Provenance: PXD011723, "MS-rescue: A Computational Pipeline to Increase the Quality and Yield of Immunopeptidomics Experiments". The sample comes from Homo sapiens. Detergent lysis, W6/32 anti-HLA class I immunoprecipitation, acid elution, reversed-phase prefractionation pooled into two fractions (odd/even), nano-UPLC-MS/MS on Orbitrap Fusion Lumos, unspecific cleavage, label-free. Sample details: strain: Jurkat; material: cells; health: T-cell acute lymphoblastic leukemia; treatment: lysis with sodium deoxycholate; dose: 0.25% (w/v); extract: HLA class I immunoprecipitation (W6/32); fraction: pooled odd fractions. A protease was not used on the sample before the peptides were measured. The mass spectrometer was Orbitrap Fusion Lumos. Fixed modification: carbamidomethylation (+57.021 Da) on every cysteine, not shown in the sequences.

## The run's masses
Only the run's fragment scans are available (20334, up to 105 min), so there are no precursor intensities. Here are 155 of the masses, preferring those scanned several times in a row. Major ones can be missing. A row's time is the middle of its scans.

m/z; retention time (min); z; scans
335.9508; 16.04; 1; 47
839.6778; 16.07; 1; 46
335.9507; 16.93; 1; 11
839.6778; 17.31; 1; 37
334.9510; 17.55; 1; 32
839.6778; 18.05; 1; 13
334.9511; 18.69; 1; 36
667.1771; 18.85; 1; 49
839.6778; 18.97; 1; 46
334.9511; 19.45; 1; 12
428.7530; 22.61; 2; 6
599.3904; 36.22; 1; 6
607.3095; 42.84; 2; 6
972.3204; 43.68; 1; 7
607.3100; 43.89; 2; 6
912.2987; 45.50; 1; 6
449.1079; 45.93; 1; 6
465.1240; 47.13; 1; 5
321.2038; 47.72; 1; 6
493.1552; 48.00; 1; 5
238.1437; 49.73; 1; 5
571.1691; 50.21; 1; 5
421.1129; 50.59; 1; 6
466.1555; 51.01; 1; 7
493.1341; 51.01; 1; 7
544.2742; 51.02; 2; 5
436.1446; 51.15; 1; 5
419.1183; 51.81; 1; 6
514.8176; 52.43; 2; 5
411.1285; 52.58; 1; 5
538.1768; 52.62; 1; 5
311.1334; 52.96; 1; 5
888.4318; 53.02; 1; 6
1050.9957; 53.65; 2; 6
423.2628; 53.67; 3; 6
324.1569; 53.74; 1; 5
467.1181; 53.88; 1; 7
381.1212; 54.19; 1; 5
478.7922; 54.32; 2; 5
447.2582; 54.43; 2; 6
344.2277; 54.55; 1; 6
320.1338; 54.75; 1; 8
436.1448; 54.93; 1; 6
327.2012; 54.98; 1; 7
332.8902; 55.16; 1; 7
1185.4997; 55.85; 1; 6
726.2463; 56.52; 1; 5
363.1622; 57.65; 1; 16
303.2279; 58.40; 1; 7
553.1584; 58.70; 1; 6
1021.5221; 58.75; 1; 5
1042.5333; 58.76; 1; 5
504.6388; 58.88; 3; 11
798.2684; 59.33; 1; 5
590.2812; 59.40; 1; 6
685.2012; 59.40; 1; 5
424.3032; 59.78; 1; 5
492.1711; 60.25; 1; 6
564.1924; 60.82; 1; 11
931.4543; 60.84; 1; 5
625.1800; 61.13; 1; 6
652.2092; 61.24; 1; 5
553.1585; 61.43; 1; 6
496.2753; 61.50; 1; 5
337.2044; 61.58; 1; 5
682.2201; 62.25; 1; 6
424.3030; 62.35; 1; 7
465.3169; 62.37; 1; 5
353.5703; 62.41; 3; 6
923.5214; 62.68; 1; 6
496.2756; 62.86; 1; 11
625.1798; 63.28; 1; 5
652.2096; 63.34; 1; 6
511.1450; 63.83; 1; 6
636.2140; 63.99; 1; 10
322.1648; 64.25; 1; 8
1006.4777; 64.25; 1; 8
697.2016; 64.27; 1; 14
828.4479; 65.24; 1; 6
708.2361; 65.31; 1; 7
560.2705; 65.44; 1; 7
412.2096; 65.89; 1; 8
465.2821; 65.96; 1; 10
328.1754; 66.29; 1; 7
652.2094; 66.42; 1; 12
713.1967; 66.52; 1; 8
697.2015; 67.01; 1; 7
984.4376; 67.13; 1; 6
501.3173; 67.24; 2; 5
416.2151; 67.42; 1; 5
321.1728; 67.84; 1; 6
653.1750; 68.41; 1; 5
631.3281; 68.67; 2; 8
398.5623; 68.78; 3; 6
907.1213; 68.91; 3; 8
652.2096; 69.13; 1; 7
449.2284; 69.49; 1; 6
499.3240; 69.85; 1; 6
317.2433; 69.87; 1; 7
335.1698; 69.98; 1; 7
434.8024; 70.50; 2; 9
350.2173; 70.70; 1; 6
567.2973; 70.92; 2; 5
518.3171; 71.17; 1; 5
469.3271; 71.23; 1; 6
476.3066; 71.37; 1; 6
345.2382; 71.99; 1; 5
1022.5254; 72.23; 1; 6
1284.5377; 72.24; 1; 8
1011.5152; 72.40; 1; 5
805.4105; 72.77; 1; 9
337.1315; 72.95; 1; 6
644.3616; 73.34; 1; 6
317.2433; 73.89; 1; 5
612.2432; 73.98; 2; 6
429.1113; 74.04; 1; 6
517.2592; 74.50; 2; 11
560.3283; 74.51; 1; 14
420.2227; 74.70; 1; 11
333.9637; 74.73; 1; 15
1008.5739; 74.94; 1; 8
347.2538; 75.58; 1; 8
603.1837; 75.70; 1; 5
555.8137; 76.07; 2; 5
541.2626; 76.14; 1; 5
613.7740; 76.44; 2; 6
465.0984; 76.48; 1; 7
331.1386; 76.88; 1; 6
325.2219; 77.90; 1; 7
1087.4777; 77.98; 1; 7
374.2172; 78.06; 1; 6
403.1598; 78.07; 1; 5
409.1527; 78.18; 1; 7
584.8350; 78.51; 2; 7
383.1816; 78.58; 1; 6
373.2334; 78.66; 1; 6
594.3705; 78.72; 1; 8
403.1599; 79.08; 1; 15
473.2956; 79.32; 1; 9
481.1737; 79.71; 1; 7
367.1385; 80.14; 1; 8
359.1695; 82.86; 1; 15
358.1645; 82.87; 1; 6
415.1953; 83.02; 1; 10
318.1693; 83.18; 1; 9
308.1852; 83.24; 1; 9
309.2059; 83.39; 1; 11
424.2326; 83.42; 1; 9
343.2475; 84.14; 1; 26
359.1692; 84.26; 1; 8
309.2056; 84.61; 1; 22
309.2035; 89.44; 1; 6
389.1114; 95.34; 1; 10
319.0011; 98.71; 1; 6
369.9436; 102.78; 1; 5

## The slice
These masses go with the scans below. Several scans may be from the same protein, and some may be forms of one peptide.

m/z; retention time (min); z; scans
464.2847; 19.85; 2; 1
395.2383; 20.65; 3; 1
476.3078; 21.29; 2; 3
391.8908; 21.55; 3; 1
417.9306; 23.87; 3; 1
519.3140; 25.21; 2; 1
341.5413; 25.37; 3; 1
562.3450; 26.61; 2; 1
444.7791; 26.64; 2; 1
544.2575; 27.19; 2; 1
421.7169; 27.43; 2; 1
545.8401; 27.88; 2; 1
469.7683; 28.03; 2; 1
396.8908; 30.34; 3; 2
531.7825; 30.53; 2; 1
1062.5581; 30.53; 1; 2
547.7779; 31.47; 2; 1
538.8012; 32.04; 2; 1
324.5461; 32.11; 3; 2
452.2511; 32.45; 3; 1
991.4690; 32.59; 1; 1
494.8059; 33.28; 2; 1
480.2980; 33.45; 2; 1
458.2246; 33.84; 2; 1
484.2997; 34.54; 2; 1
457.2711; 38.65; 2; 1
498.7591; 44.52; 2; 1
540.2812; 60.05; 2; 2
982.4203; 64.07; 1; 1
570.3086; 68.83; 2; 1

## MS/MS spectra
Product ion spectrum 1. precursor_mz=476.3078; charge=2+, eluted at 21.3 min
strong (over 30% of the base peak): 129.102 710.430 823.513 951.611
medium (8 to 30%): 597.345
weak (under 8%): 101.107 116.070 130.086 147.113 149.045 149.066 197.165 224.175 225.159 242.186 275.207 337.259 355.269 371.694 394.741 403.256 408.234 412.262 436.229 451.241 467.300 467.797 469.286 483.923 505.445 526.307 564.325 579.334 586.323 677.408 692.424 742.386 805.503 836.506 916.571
Best candidate: KLLAGGHKK
Estimated probability: 99%
Other contenders: nothing close
Source protein: N-alpha-acetyltransferase 35, NatC auxiliary subunit (NAA35, Q5VZE5)
Labelled peaks: 147.113 y1, 275.207 y2, 412.262 y3, 469.286 y4, 526.307 y5, 597.345 y6, 710.430 y7, 823.513 y8, 242.186 b2, 355.269 b3, 677.408 b7, 805.503 b8, 403.256 b8++, 129.102 y1-H2O, 130.086 y1-NH3, 224.175 b2-H2O, 225.159 b2-NH3, 337.259 b3-H2O, 394.741 b8-NH3++, 101.107 a1, 467.300 prec-H2O++, 467.797 prec-NH3++, 951.611 prec

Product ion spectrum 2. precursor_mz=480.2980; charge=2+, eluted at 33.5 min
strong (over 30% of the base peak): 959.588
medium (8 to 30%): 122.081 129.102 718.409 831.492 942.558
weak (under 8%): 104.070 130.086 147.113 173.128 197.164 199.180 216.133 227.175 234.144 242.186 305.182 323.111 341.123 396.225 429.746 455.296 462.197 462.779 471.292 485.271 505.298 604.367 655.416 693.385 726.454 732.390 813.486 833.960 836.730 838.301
Best candidate: KLNVSLASK
Estimated probability: 99%
Other contenders: nothing close
Source protein: Shugoshin 2 (SGO2, Q562F6)
Labelled peaks: 147.113 y1, 234.144 y2, 305.182 y3, 505.298 y5, 604.367 y6, 718.409 y7, 831.492 y8, 242.186 b2, 455.296 b4, 655.416 b6, 726.454 b7, 813.486 b8, 129.102 y1-H2O, 130.086 y1-NH3, 216.133 y2-H2O, 471.292 prec-H2O++, 959.588 prec

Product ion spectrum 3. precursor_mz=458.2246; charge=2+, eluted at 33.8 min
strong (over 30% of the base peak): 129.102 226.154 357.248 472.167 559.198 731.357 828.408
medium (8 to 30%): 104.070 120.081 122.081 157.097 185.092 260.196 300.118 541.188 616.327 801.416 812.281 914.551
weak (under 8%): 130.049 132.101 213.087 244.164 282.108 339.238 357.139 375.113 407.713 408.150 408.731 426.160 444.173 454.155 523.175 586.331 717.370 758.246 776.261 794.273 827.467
Best candidate: SPDGSDPKL
Estimated probability: 99%
Other contenders: nothing close
Source protein: WD repeat-containing protein 48 (WDR48, Q8TAF3)
Labelled peaks: 132.101 y1, 260.196 y2, 357.248 y3, 616.327 y6, 731.357 y7, 828.408 y8, 185.092 b2, 300.118 b3, 357.139 b4, 444.173 b5, 559.198 b6, 339.238 y3-H2O, 282.108 b3-H2O, 426.160 b5-H2O, 541.188 b6-H2O, 157.097 a2, 213.087 int PD, 226.154 int PK, 375.113 int DGSD, 472.167 int PDGSD

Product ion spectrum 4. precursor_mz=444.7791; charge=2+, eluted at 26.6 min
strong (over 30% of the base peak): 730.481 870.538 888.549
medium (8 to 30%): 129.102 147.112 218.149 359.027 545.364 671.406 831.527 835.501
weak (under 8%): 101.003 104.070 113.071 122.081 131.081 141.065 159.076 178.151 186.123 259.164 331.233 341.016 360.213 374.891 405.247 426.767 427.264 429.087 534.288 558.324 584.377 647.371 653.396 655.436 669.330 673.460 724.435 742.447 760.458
Best candidate: GTGKTLLAK
Estimated probability: 99%
Other contenders: nothing close
Source protein: Peroxisomal ATPase PEX6 (PEX6, Q13608) (or a close relative)
Labelled peaks: 147.112 y1, 218.149 y2, 331.233 y3, 545.364 y5, 673.460 y6, 730.481 y7, 831.527 y8, 159.076 b2, 558.324 b6, 671.406 b7, 742.447 b8, 129.102 y1-H2O, 141.065 b2-H2O, 653.396 b7-H2O, 724.435 b8-H2O, 131.081 a2, 888.549 prec

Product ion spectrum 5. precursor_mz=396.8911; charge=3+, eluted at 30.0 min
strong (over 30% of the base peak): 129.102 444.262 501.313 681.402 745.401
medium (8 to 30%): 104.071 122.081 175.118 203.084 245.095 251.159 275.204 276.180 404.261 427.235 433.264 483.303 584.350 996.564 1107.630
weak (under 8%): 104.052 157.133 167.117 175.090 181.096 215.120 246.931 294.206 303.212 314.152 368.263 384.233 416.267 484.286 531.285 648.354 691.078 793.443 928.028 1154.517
Best candidate: KMALPM(ox)PTKR
Estimated probability: 99%
Other contenders: nothing close
Source protein: Disco-interacting protein 2 homolog B (DIP2B, Q9P265)
Labelled peaks: 175.118 y1, 303.212 y2, 404.261 y3, 501.313 y4, 251.159 y4++, 648.354 y5, 745.401 y6, 444.262 b4, 483.303 y4-H2O, 484.286 y4-NH3, 584.350 y5-CH4SO, 681.402 y6-CH4SO, 996.564 y9-CH4SO, 314.152 b3-NH3, 427.235 b4-NH3, 416.267 a4, 175.090 int MA-CO, 203.084 int MA, 245.095 int PM(ox), 104.052 immonium M

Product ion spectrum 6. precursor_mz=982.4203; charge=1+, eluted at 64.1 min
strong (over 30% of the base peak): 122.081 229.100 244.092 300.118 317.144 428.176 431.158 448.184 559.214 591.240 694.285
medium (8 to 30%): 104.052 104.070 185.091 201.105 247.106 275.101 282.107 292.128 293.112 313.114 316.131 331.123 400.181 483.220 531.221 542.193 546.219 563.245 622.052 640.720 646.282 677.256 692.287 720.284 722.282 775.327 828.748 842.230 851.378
Best candidate: MPSDQYEL
Estimated probability: 99%
Other contenders: nothing close
Source protein: Nuclear pore membrane glycoprotein 210 (NUP210, Q8TEM1)
Labelled peaks: 851.378 y7, 229.100 b2, 316.131 b3, 431.158 b4, 559.214 b5, 722.282 b6, 542.193 b5-NH3, 201.105 a2, 531.221 a5, 694.285 a6, 282.107 int PSD-H2O, 300.118 int PSD, 313.114 int SDQ-H2O, 331.123 int SDQ, 428.176 int PSDQ, 591.240 int PSDQY, 720.284 int PSDQYE, 104.052 immonium M

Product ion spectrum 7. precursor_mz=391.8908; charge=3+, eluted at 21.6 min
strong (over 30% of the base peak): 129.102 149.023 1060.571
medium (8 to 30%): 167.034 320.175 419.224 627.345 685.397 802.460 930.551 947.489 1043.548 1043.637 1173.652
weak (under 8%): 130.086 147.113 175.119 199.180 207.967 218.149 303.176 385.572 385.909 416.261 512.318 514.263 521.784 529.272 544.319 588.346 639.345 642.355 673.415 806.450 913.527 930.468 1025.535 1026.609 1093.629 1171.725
Best candidate: LIREDKSNAK
Estimated probability: 99%
Other contenders: nothing close
Source protein: E3 ubiquitin-protein ligase UHRF1 (UHRF1, Q96T88)
Labelled peaks: 147.113 y1, 218.149 y2, 419.224 y4, 947.489 y8, 1060.571 y9, 512.318 b4, 627.345 b5, 129.102 y1-H2O, 130.086 y1-NH3, 930.468 y8-NH3, 1043.548 y9-NH3, 521.784 y9-H2O++, 199.180 a2, 1173.652 prec, 514.263 int IRED, 529.272 int REDK

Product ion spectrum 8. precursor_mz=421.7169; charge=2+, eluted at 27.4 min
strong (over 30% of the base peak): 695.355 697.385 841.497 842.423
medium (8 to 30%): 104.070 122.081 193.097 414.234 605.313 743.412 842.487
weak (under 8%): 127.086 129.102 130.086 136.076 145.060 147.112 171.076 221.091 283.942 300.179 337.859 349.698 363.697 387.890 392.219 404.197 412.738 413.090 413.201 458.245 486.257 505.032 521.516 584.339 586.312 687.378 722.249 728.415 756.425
Best candidate: no reliable match

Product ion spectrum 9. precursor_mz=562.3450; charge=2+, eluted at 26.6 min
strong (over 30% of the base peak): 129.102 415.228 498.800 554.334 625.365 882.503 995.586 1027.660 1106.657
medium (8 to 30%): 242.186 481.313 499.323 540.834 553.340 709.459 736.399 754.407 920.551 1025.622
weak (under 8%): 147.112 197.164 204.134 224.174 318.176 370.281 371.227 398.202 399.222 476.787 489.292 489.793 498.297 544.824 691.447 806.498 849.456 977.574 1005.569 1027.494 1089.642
Best candidate: KLKEPLPNGK
Estimated probability: 99%
Other contenders: nothing close
Source protein: Lysine-specific demethylase 5B (KDM5B, Q9UGL1)
Labelled peaks: 147.112 y1, 204.134 y2, 318.176 y3, 415.228 y4, 625.365 y6, 754.407 y7, 882.503 y8, 995.586 y9, 498.297 y9++, 242.186 b2, 370.281 b3, 499.323 b4, 709.459 b6, 920.551 b8, 977.574 b9, 489.292 b9++, 129.102 y1-H2O, 398.202 y4-NH3, 736.399 y7-H2O, 224.174 b2-H2O, 481.313 b4-H2O, 691.447 b6-H2O, 553.340 prec-H2O++, 371.227 int LKE

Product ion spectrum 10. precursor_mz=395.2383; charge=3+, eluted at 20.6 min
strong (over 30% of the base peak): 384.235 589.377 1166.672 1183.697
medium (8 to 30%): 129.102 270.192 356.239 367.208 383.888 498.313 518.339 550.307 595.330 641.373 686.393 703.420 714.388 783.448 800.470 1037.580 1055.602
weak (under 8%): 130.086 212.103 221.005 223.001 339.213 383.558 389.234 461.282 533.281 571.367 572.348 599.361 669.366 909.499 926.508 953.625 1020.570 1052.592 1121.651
Best candidate: RLNPNASRKK
Estimated probability: 99%
Other contenders: nothing close
Source protein: RNA-binding protein NOB1 (NOB1, Q9ULX3)
Labelled peaks: 518.339 y4, 589.377 y5, 703.420 y6, 800.470 y7, 270.192 b2, 384.235 b3, 595.330 b5, 909.499 b8, 129.102 y1-H2O, 130.086 y1-NH3, 571.367 y5-H2O, 572.348 y5-NH3, 686.393 y6-NH3, 783.448 y7-NH3, 367.208 b3-NH3, 1020.570 b9-NH3, 356.239 a3, 389.234 prec-H2O+++, 1183.697 prec, 212.103 int NP

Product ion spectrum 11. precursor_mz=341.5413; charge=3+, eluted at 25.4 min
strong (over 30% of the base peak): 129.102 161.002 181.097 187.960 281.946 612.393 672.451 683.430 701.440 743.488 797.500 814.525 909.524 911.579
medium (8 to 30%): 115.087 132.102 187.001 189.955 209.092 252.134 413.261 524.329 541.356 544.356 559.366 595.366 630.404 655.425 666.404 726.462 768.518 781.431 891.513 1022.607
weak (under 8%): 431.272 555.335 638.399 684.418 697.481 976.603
Best candidate: (pyro)-QPAAKRQKL
Estimated probability: 99%
Other contenders: nothing close
Source protein: Metastasis-associated protein MTA2 (MTA2, O94776)
Labelled peaks: 132.102 y1, 544.356 y4, 672.451 y5, 743.488 y6, 814.525 y7, 911.579 y8, 209.092 b2, 891.513 b8, 655.425 y5-NH3, 726.462 y6-NH3, 797.500 y7-NH3, 181.097 a2, 252.134 a3, 1022.607 prec, 413.261 int KRQ, 524.329 int PAAKR, 541.356 int KRQK

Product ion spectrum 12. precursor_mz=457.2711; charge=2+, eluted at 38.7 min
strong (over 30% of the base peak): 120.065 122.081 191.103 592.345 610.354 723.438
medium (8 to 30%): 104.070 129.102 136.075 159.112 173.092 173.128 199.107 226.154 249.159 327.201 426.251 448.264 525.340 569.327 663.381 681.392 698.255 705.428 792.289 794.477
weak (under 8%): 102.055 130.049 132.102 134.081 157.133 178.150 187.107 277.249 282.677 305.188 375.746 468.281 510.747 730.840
Best candidate: TPKPVSIAT
Estimated probability: 99%
Other contenders: nothing close
Source protein: Nuclear pore complex protein Nup153 (NUP153, P49790)
Labelled peaks: 120.065 y1, 191.103 y2, 199.107 b2, 327.201 b3, 610.354 b6, 723.438 b7, 794.477 b8, 102.055 y1-H2O, 173.092 y2-H2O, 569.327 y6-H2O, 592.345 b6-H2O, 705.428 b7-H2O, 448.264 prec-H2O++, 159.112 int VS-CO, 187.107 int VS, 226.154 int PK, 468.281 int PVSIA

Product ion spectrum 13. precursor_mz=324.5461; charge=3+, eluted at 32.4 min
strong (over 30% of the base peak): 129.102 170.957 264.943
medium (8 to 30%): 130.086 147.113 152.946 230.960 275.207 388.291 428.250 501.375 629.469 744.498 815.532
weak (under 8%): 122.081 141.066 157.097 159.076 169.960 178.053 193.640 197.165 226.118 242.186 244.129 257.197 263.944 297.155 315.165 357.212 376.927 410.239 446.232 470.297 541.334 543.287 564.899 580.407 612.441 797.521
Best candidate: no reliable match

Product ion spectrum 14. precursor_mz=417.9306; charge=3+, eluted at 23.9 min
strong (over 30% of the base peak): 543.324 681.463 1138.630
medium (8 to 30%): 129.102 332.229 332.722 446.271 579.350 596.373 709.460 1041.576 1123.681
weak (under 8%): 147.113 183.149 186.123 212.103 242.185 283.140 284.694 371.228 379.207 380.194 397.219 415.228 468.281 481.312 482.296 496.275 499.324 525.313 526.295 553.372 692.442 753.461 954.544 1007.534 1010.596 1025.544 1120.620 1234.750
Compared with scan 9, the neutral mass is about 128.09 Da heavier. Recurring here: scan 9's b2, b4, b6 and y1. Moved by the same mass: scan 9's y2 to 332.229 (y3 here), y3 to 446.271 (y4 here), y4 to 543.324 (y5 here), y6 to 753.461 (y7 here), y8 to 1010.596 (y9 here).
Best candidate: KLKEPLPNGKK
Estimated probability: 99%
Other contenders: nothing close
Source protein: Lysine-specific demethylase 5B (KDM5B, Q9UGL1)
Labelled peaks: 147.113 y1, 332.229 y3, 446.271 y4, 543.324 y5, 753.461 y7, 1010.596 y9, 1123.681 y10, 242.185 b2, 499.324 b4, 596.373 b5, 709.460 b6, 129.102 y1-H2O, 526.295 y5-NH3, 481.312 b4-H2O, 482.296 b4-NH3, 579.350 b5-NH3, 681.463 a6, 186.123 int GK, 212.103 int PN, 371.228 int LKE, 397.219 int PNGK, 468.281 int LKEP

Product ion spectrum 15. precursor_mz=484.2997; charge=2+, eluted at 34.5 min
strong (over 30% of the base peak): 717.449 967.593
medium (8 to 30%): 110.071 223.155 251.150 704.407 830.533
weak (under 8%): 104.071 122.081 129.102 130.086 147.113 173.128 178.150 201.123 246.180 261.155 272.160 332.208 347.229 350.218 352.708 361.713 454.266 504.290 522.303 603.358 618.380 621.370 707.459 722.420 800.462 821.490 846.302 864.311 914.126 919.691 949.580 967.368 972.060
Best candidate: HLVATVTVK
Estimated probability: 99%
Other contenders: nothing close
Source protein: Nuclear pore membrane glycoprotein 210 (NUP210, Q8TEM1)
Labelled peaks: 147.113 y1, 246.180 y2, 347.229 y3, 618.380 y6, 717.449 y7, 830.533 y8, 251.150 b2, 350.218 b3, 522.303 b5, 621.370 b6, 722.420 b7, 361.713 b7++, 821.490 b8, 129.102 y1-H2O, 130.086 y1-NH3, 332.208 b3-H2O, 504.290 b5-H2O, 603.358 b6-H2O, 704.407 b7-H2O, 352.708 b7-H2O++, 223.155 a2, 967.593 prec, 173.128 int TV-CO, 201.123 int TV, 272.160 int VAT, 110.071 immonium H

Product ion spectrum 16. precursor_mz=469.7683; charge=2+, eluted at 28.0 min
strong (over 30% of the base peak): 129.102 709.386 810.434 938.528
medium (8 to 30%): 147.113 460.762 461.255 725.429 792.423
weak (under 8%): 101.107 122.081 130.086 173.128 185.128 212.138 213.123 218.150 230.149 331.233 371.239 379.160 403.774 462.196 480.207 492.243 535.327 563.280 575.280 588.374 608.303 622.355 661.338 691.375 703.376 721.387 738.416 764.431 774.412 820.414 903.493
Best candidate: KTSSGFLAK
Estimated probability: 99%
Other contenders: nothing close
Source protein: Zinc finger FYVE domain-containing protein 16 (ZFYVE16, Q7Z3T8)
Labelled peaks: 147.113 y1, 218.150 y2, 331.233 y3, 535.327 y5, 622.355 y6, 709.386 y7, 810.434 y8, 230.149 b2, 608.303 b6, 721.387 b7, 792.423 b8, 129.102 y1-H2O, 130.086 y1-NH3, 691.375 y7-H2O, 212.138 b2-H2O, 213.123 b2-NH3, 703.376 b7-H2O, 774.412 b8-H2O, 101.107 a1, 764.431 a8, 460.762 prec-H2O++, 461.255 prec-NH3++, 938.528 prec, 185.128 int LA, 379.160 int SSGF

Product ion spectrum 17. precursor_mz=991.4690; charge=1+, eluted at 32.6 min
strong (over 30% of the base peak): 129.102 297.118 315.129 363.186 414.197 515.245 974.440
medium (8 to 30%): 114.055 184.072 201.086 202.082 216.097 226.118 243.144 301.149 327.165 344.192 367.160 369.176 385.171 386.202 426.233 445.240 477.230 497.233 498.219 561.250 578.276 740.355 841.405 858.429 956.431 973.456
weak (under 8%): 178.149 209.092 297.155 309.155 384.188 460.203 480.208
Best candidate: (ac)-ASNVTNKTD
Estimated probability: 99%
Other contenders: nothing close
Source protein: Heterogeneous nuclear ribonucleoproteins C1/C2 (HNRNPC, P07910)
Labelled peaks: 363.186 y3, 477.230 y4, 578.276 y5, 114.055 b1, 201.086 b2, 315.129 b3, 414.197 b4, 515.245 b5, 858.429 b8, 460.203 y4-NH3, 561.250 y5-NH3, 497.233 b5-H2O, 498.219 b5-NH3, 740.355 b7-NH3, 841.405 b8-NH3, 386.202 a4, 973.456 prec-H2O, 974.440 prec-NH3, 184.072 int SN-H2O, 202.082 int SN, 216.097 int TN, 243.144 int NK, 301.149 int SNV, 344.192 int TNK, 445.240 int TNKT

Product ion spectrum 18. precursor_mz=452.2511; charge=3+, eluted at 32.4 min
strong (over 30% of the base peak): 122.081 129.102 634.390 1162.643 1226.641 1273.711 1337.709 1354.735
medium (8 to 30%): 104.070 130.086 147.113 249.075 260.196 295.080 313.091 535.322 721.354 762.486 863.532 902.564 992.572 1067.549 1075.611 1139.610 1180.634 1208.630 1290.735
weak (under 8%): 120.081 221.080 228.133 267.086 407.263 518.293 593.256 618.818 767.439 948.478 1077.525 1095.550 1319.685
Best candidate: KSM(ox)ETKVQFLK
Estimated probability: 99%
Other contenders: nothing close
Source protein: Chitinase-3-like protein 2 (CHI3L2, Q15782)
Labelled peaks: 147.113 y1, 260.196 y2, 407.263 y3, 535.322 y4, 634.390 y5, 762.486 y6, 863.532 y7, 992.572 y8, 1139.610 y9, 1226.641 y10, 593.256 b5, 721.354 b6, 948.478 b8, 1095.550 b9, 1208.630 b10, 129.102 y1-H2O, 130.086 y1-NH3, 518.293 y4-NH3, 1075.611 y9-CH4SO, 1162.643 y10-CH4SO, 1067.549 a9, 1180.634 a10, 1354.735 prec, 120.081 immonium F

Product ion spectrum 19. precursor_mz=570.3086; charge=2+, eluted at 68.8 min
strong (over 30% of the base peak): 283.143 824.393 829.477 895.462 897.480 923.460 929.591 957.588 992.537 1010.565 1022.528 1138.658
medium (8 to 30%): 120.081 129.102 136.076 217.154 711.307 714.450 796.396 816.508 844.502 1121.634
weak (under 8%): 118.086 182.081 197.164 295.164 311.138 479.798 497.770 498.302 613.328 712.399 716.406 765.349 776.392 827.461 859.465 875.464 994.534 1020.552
Best candidate: FYDERIVVV
Estimated probability: 99%
Other contenders: nothing close
Source protein: Disco-interacting protein 2 homolog B (DIP2B, Q9P265)
Labelled peaks: 118.086 y1, 217.154 y2, 714.450 y6, 829.477 y7, 992.537 y8, 311.138 b2, 711.307 b5, 824.393 b6, 923.460 b7, 1022.528 b8, 283.143 a2, 796.396 a6, 895.462 a7, 994.534 a8, 498.302 int ERIV, 120.081 immonium F, 136.076 immonium Y
Probably co-isolated: KIADRFLLY (2+, m/z 569.83): 182.081 y1, 295.164 y2, 844.502 b7, 897.480 y7, 957.588 b8, 1010.565 y8

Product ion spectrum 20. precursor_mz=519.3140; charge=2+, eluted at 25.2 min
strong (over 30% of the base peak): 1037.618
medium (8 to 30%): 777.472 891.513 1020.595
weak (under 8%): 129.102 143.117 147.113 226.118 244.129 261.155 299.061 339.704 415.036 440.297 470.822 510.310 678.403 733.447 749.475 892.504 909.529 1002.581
Best candidate: GLIRHTVNK
Estimated probability: 99%
Other contenders: nothing close
Source protein: Segment polarity protein dishevelled homolog DVL-2 (DVL2, O14641)
Labelled peaks: 147.113 y1, 261.155 y2, 440.297 b4, 678.403 b6, 339.704 b6++, 777.472 b7, 891.513 b8, 129.102 y1-H2O, 244.129 y2-NH3, 143.117 a2, 749.475 a7, 510.310 prec-H2O++, 1037.618 prec

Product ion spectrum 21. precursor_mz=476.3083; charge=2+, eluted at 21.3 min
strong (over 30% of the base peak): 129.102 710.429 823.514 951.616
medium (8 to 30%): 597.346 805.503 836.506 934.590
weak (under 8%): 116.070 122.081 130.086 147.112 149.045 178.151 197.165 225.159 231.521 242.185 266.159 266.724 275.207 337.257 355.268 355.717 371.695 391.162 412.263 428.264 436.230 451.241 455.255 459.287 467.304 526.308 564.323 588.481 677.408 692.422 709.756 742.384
The same precursor as scan 1 and at about the same time. The peaks in common include that scan's b8, y1, y2, y3, y5, y6, y7 and y8.
Best candidate: KLLAGGHKK
Estimated probability: 99%
Other contenders: nothing close
Source protein: N-alpha-acetyltransferase 35, NatC auxiliary subunit (NAA35, Q5VZE5)
Labelled peaks: 147.112 y1, 275.207 y2, 412.263 y3, 526.308 y5, 597.346 y6, 710.429 y7, 355.717 y7++, 823.514 y8, 242.185 b2, 355.268 b3, 677.408 b7, 805.503 b8, 129.102 y1-H2O, 130.086 y1-NH3, 225.159 b2-NH3, 337.257 b3-H2O, 467.304 prec-H2O++, 266.159 int HK

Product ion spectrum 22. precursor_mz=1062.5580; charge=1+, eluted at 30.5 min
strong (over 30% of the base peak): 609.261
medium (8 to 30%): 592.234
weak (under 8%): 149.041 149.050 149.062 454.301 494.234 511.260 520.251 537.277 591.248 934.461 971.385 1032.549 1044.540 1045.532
Best candidate: RSYSDPPLK
Estimated probability: 90%
Other contenders: nothing close
Source protein: Heterogeneous nuclear ribonucleoprotein F (HNRNPF, P52597)
Labelled peaks: 454.301 y4, 494.234 b4, 609.261 b5, 591.248 b5-H2O, 592.234 b5-NH3, 1044.540 prec-H2O, 1045.532 prec-NH3

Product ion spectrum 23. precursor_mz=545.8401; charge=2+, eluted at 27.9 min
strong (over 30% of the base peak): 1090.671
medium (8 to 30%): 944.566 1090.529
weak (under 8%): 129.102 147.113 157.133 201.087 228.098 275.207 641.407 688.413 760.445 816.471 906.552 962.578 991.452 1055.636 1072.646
Best candidate: ALYRLAQKK
Estimated probability: 99%
Other contenders: nothing close
Source protein: Phenylalanine--tRNA ligase alpha subunit (FARSA, Q9Y285)
Labelled peaks: 147.113 y1, 275.207 y2, 906.552 y7, 688.413 b6, 816.471 b7, 944.566 b8, 129.102 y1-H2O, 157.133 a2, 1090.671 prec

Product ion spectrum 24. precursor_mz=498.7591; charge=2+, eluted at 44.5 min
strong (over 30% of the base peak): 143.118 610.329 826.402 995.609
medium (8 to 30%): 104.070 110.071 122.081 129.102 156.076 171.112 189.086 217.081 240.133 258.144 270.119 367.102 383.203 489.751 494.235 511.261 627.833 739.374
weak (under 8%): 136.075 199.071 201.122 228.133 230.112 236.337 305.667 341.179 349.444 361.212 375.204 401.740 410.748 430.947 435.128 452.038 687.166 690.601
Best candidate: GLSEVQLNH
Estimated probability: 99%
Other contenders: nothing close
Source protein: G/T mismatch-specific thymine DNA glycosylase (TDG, Q13569)
Labelled peaks: 156.076 y1, 270.119 y2, 383.203 y3, 511.261 y4, 610.329 y5, 305.667 y5++, 739.374 y6, 826.402 y7, 171.112 b2, 258.144 b3, 494.235 y4-NH3, 240.133 b3-H2O, 143.118 a2, 489.751 prec-H2O++, 189.086 int SE-CO, 199.071 int SE-H2O, 201.122 int LS, 217.081 int SE, 228.133 int VQ, 110.071 immonium H

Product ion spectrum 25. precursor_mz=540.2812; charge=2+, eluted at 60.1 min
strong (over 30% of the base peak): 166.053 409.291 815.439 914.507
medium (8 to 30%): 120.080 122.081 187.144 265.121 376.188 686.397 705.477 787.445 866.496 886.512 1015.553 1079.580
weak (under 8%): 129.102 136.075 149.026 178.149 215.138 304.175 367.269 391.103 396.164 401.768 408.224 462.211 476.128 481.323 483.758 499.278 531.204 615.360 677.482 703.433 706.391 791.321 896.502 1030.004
Best candidate: FRLPTAEVM(ox)
Estimated probability: 99%
Other contenders: nothing close
Source protein: PDZ domain-containing protein GIPC1 (GIPC1, O14908)
Labelled peaks: 166.053 y1, 265.121 y2, 304.175 b2, 615.360 b5, 686.397 b6, 815.439 b7, 408.224 b7++, 914.507 b8, 896.502 b8-H2O, 787.445 a7, 886.512 a8, 120.080 immonium F

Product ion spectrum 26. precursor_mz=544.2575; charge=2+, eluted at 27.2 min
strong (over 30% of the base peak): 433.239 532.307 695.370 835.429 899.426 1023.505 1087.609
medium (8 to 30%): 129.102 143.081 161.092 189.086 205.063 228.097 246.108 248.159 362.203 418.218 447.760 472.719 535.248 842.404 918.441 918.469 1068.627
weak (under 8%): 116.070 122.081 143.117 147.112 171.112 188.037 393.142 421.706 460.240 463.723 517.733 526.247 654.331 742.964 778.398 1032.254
Best candidate: STGM(ox)YVANTK
Estimated probability: 99%
Other contenders: nothing close
Source protein: E3 ubiquitin-protein ligase UBR4 (UBR4, Q5T4S7)
Labelled peaks: 147.112 y1, 248.159 y2, 362.203 y3, 433.239 y4, 532.307 y5, 695.370 y6, 842.404 y7, 421.706 y7++, 899.426 y8, 189.086 b2, 246.108 b3, 393.142 b4, 129.102 y1-H2O, 835.429 y8-CH4SO, 228.097 b3-H2O, 161.092 a2, 535.248 prec-H2O++, 143.117 int VA-CO, 171.112 int VA, 205.063 int GM(ox)

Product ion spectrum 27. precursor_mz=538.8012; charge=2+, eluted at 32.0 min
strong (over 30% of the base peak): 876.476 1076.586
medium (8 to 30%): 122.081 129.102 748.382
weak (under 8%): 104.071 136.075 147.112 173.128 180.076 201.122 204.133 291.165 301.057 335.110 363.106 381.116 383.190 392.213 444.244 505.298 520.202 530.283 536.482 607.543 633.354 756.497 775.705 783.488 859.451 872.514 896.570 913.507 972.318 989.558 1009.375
Best candidate: SLKDQITSGK
Estimated probability: 99%
Other contenders: nothing close
Source protein: Serine/threonine-protein kinase Chk2 (CHEK2, O96017)
Labelled peaks: 147.112 y1, 204.133 y2, 291.165 y3, 392.213 y4, 505.298 y5, 633.354 y6, 748.382 y7, 876.476 y8, 989.558 y9, 201.122 b2, 444.244 b4, 129.102 y1-H2O, 859.451 y8-NH3, 173.128 a2, 530.283 prec-NH3++, 1076.586 prec

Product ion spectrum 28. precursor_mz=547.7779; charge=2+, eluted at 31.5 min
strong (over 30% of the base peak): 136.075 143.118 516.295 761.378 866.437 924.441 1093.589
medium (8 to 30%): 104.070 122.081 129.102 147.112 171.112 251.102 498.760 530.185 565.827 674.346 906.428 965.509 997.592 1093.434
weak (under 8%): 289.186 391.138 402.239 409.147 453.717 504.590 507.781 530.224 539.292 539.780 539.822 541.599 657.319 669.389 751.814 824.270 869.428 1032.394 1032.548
Best candidate: GLYSQEQAAK
Estimated probability: 99%
Other contenders: nothing close
Source protein: Guanine nucleotide-binding protein-like 3-like protein (GNL3L, Q9NVN8)
Labelled peaks: 147.112 y1, 289.186 y3, 674.346 y6, 761.378 y7, 924.441 y8, 171.112 b2, 129.102 y1-H2O, 657.319 y6-NH3, 906.428 y8-H2O, 453.717 y8-H2O++, 143.118 a2, 251.102 int YS, 136.075 immonium Y

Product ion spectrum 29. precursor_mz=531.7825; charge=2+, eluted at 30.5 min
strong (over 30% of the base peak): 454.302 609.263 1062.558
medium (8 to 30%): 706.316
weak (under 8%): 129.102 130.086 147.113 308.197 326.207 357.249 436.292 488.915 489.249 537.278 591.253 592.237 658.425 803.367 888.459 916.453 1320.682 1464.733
Best candidate: RSYSDPPLK
Estimated probability: 99%
Other contenders: nothing close
Source protein: Heterogeneous nuclear ribonucleoprotein F (HNRNPF, P52597)
Labelled peaks: 147.113 y1, 357.249 y3, 454.302 y4, 609.263 b5, 706.316 b6, 803.367 b7, 916.453 b8, 129.102 y1-H2O, 130.086 y1-NH3, 436.292 y4-H2O, 591.253 b5-H2O, 592.237 b5-NH3, 888.459 a8, 1062.558 prec, 308.197 int PPL

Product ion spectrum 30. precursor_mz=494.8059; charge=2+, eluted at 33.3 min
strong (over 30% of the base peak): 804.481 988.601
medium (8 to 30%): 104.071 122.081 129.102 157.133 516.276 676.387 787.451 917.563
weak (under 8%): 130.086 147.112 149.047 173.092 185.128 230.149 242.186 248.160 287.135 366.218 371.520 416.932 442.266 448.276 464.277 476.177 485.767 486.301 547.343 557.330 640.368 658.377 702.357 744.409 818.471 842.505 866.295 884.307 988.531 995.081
Best candidate: ALKEVSLTK
Estimated probability: 99%
Other contenders: nothing close
Source protein: Protein SHQ1 homolog (SHQ1, Q6PI26)
Labelled peaks: 147.112 y1, 248.160 y2, 448.276 y4, 547.343 y5, 676.387 y6, 804.481 y7, 917.563 y8, 185.128 b2, 442.266 b4, 842.505 b8, 129.102 y1-H2O, 130.086 y1-NH3, 230.149 y2-H2O, 658.377 y6-H2O, 787.451 y7-NH3, 157.133 a2, 988.601 prec, 242.186 int LK

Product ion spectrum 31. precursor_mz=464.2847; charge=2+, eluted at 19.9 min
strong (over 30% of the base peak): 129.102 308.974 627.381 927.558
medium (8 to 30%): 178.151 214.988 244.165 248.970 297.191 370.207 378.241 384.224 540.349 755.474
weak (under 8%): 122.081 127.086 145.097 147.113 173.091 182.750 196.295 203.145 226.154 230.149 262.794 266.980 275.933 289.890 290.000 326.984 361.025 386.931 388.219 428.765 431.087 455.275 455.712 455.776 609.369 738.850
Best candidate: ATKSPAKPK
Estimated probability: 99%
Other contenders: nothing close
Source protein: Histone H1.5 (H1-5, P16401)
Labelled peaks: 147.113 y1, 244.165 y2, 540.349 y5, 627.381 y6, 755.474 y7, 378.241 y7++, 428.765 y8++, 173.091 b2, 388.219 b4, 129.102 y1-H2O, 226.154 y2-H2O, 609.369 y6-H2O, 370.207 b4-H2O, 145.097 a2, 455.275 prec-H2O++, 927.558 prec, 297.191 int PAK, 384.224 int KSPA

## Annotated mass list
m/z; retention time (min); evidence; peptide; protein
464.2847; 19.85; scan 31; ATKSPAKPK; H1-5
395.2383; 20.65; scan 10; RLNPNASRKK; NOB1
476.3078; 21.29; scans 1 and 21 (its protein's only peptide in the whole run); KLLAGGHKK; NAA35 (rests on one peptide)
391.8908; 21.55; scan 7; LIREDKSNAK; UHRF1
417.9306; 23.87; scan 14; KLKEPLPNGKK; KDM5B
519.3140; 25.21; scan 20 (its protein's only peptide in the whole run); GLIRHTVNK; DVL2 (rests on one peptide)
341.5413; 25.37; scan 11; (pyro)-QPAAKRQKL; MTA2
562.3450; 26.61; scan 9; KLKEPLPNGK; KDM5B
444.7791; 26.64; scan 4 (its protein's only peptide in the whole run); GTGKTLLAK; PEX6 (or a close relative) (rests on one peptide)
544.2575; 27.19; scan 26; STGM(ox)YVANTK; UBR4
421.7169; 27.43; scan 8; unlabelled; -
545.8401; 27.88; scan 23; ALYRLAQKK; FARSA
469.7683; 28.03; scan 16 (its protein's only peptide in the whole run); KTSSGFLAK; ZFYVE16 (rests on one peptide)
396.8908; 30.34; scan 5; KMALPM(ox)PTKR; DIP2B
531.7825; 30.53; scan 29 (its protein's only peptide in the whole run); RSYSDPPLK; HNRNPF (rests on one peptide)
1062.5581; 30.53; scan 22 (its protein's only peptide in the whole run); RSYSDPPLK; HNRNPF (rests on one peptide)
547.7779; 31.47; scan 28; GLYSQEQAAK; GNL3L
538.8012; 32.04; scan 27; SLKDQITSGK; CHEK2
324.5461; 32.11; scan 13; unlabelled; -
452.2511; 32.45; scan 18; KSM(ox)ETKVQFLK; CHI3L2
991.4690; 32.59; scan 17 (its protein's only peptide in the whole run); (ac)-ASNVTNKTD; HNRNPC (rests on one peptide)
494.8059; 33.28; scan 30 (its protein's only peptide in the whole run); ALKEVSLTK; SHQ1 (rests on one peptide)
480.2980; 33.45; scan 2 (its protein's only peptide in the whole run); KLNVSLASK; SGO2 (rests on one peptide)
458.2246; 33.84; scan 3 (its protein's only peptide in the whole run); SPDGSDPKL; WDR48 (rests on one peptide)
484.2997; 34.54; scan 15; HLVATVTVK; NUP210
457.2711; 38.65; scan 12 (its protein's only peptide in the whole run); TPKPVSIAT; NUP153 (rests on one peptide)
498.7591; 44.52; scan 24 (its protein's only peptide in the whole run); GLSEVQLNH; TDG (rests on one peptide)
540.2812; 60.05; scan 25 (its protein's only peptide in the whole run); FRLPTAEVM(ox); GIPC1 (rests on one peptide)
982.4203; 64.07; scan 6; MPSDQYEL; NUP210
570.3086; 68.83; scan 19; FYDERIVVV; DIP2B

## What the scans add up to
- Scans 5 and 19: 2 peptides of Disco-interacting protein 2 homolog B (DIP2B, Q9P265). These scans cover residues 118-127 and 854-862 of its 1576 residues.
- Scans 6 and 15: 2 peptides of Nuclear pore membrane glycoprotein 210 (NUP210, Q8TEM1). These scans cover residues 276-283 and 492-500 of its 1887 residues.
- Scans 9 and 14: 2 peptides of Lysine-specific demethylase 5B (KDM5B, Q9UGL1). These scans cover residues 1107-1117 of its 1544 residues.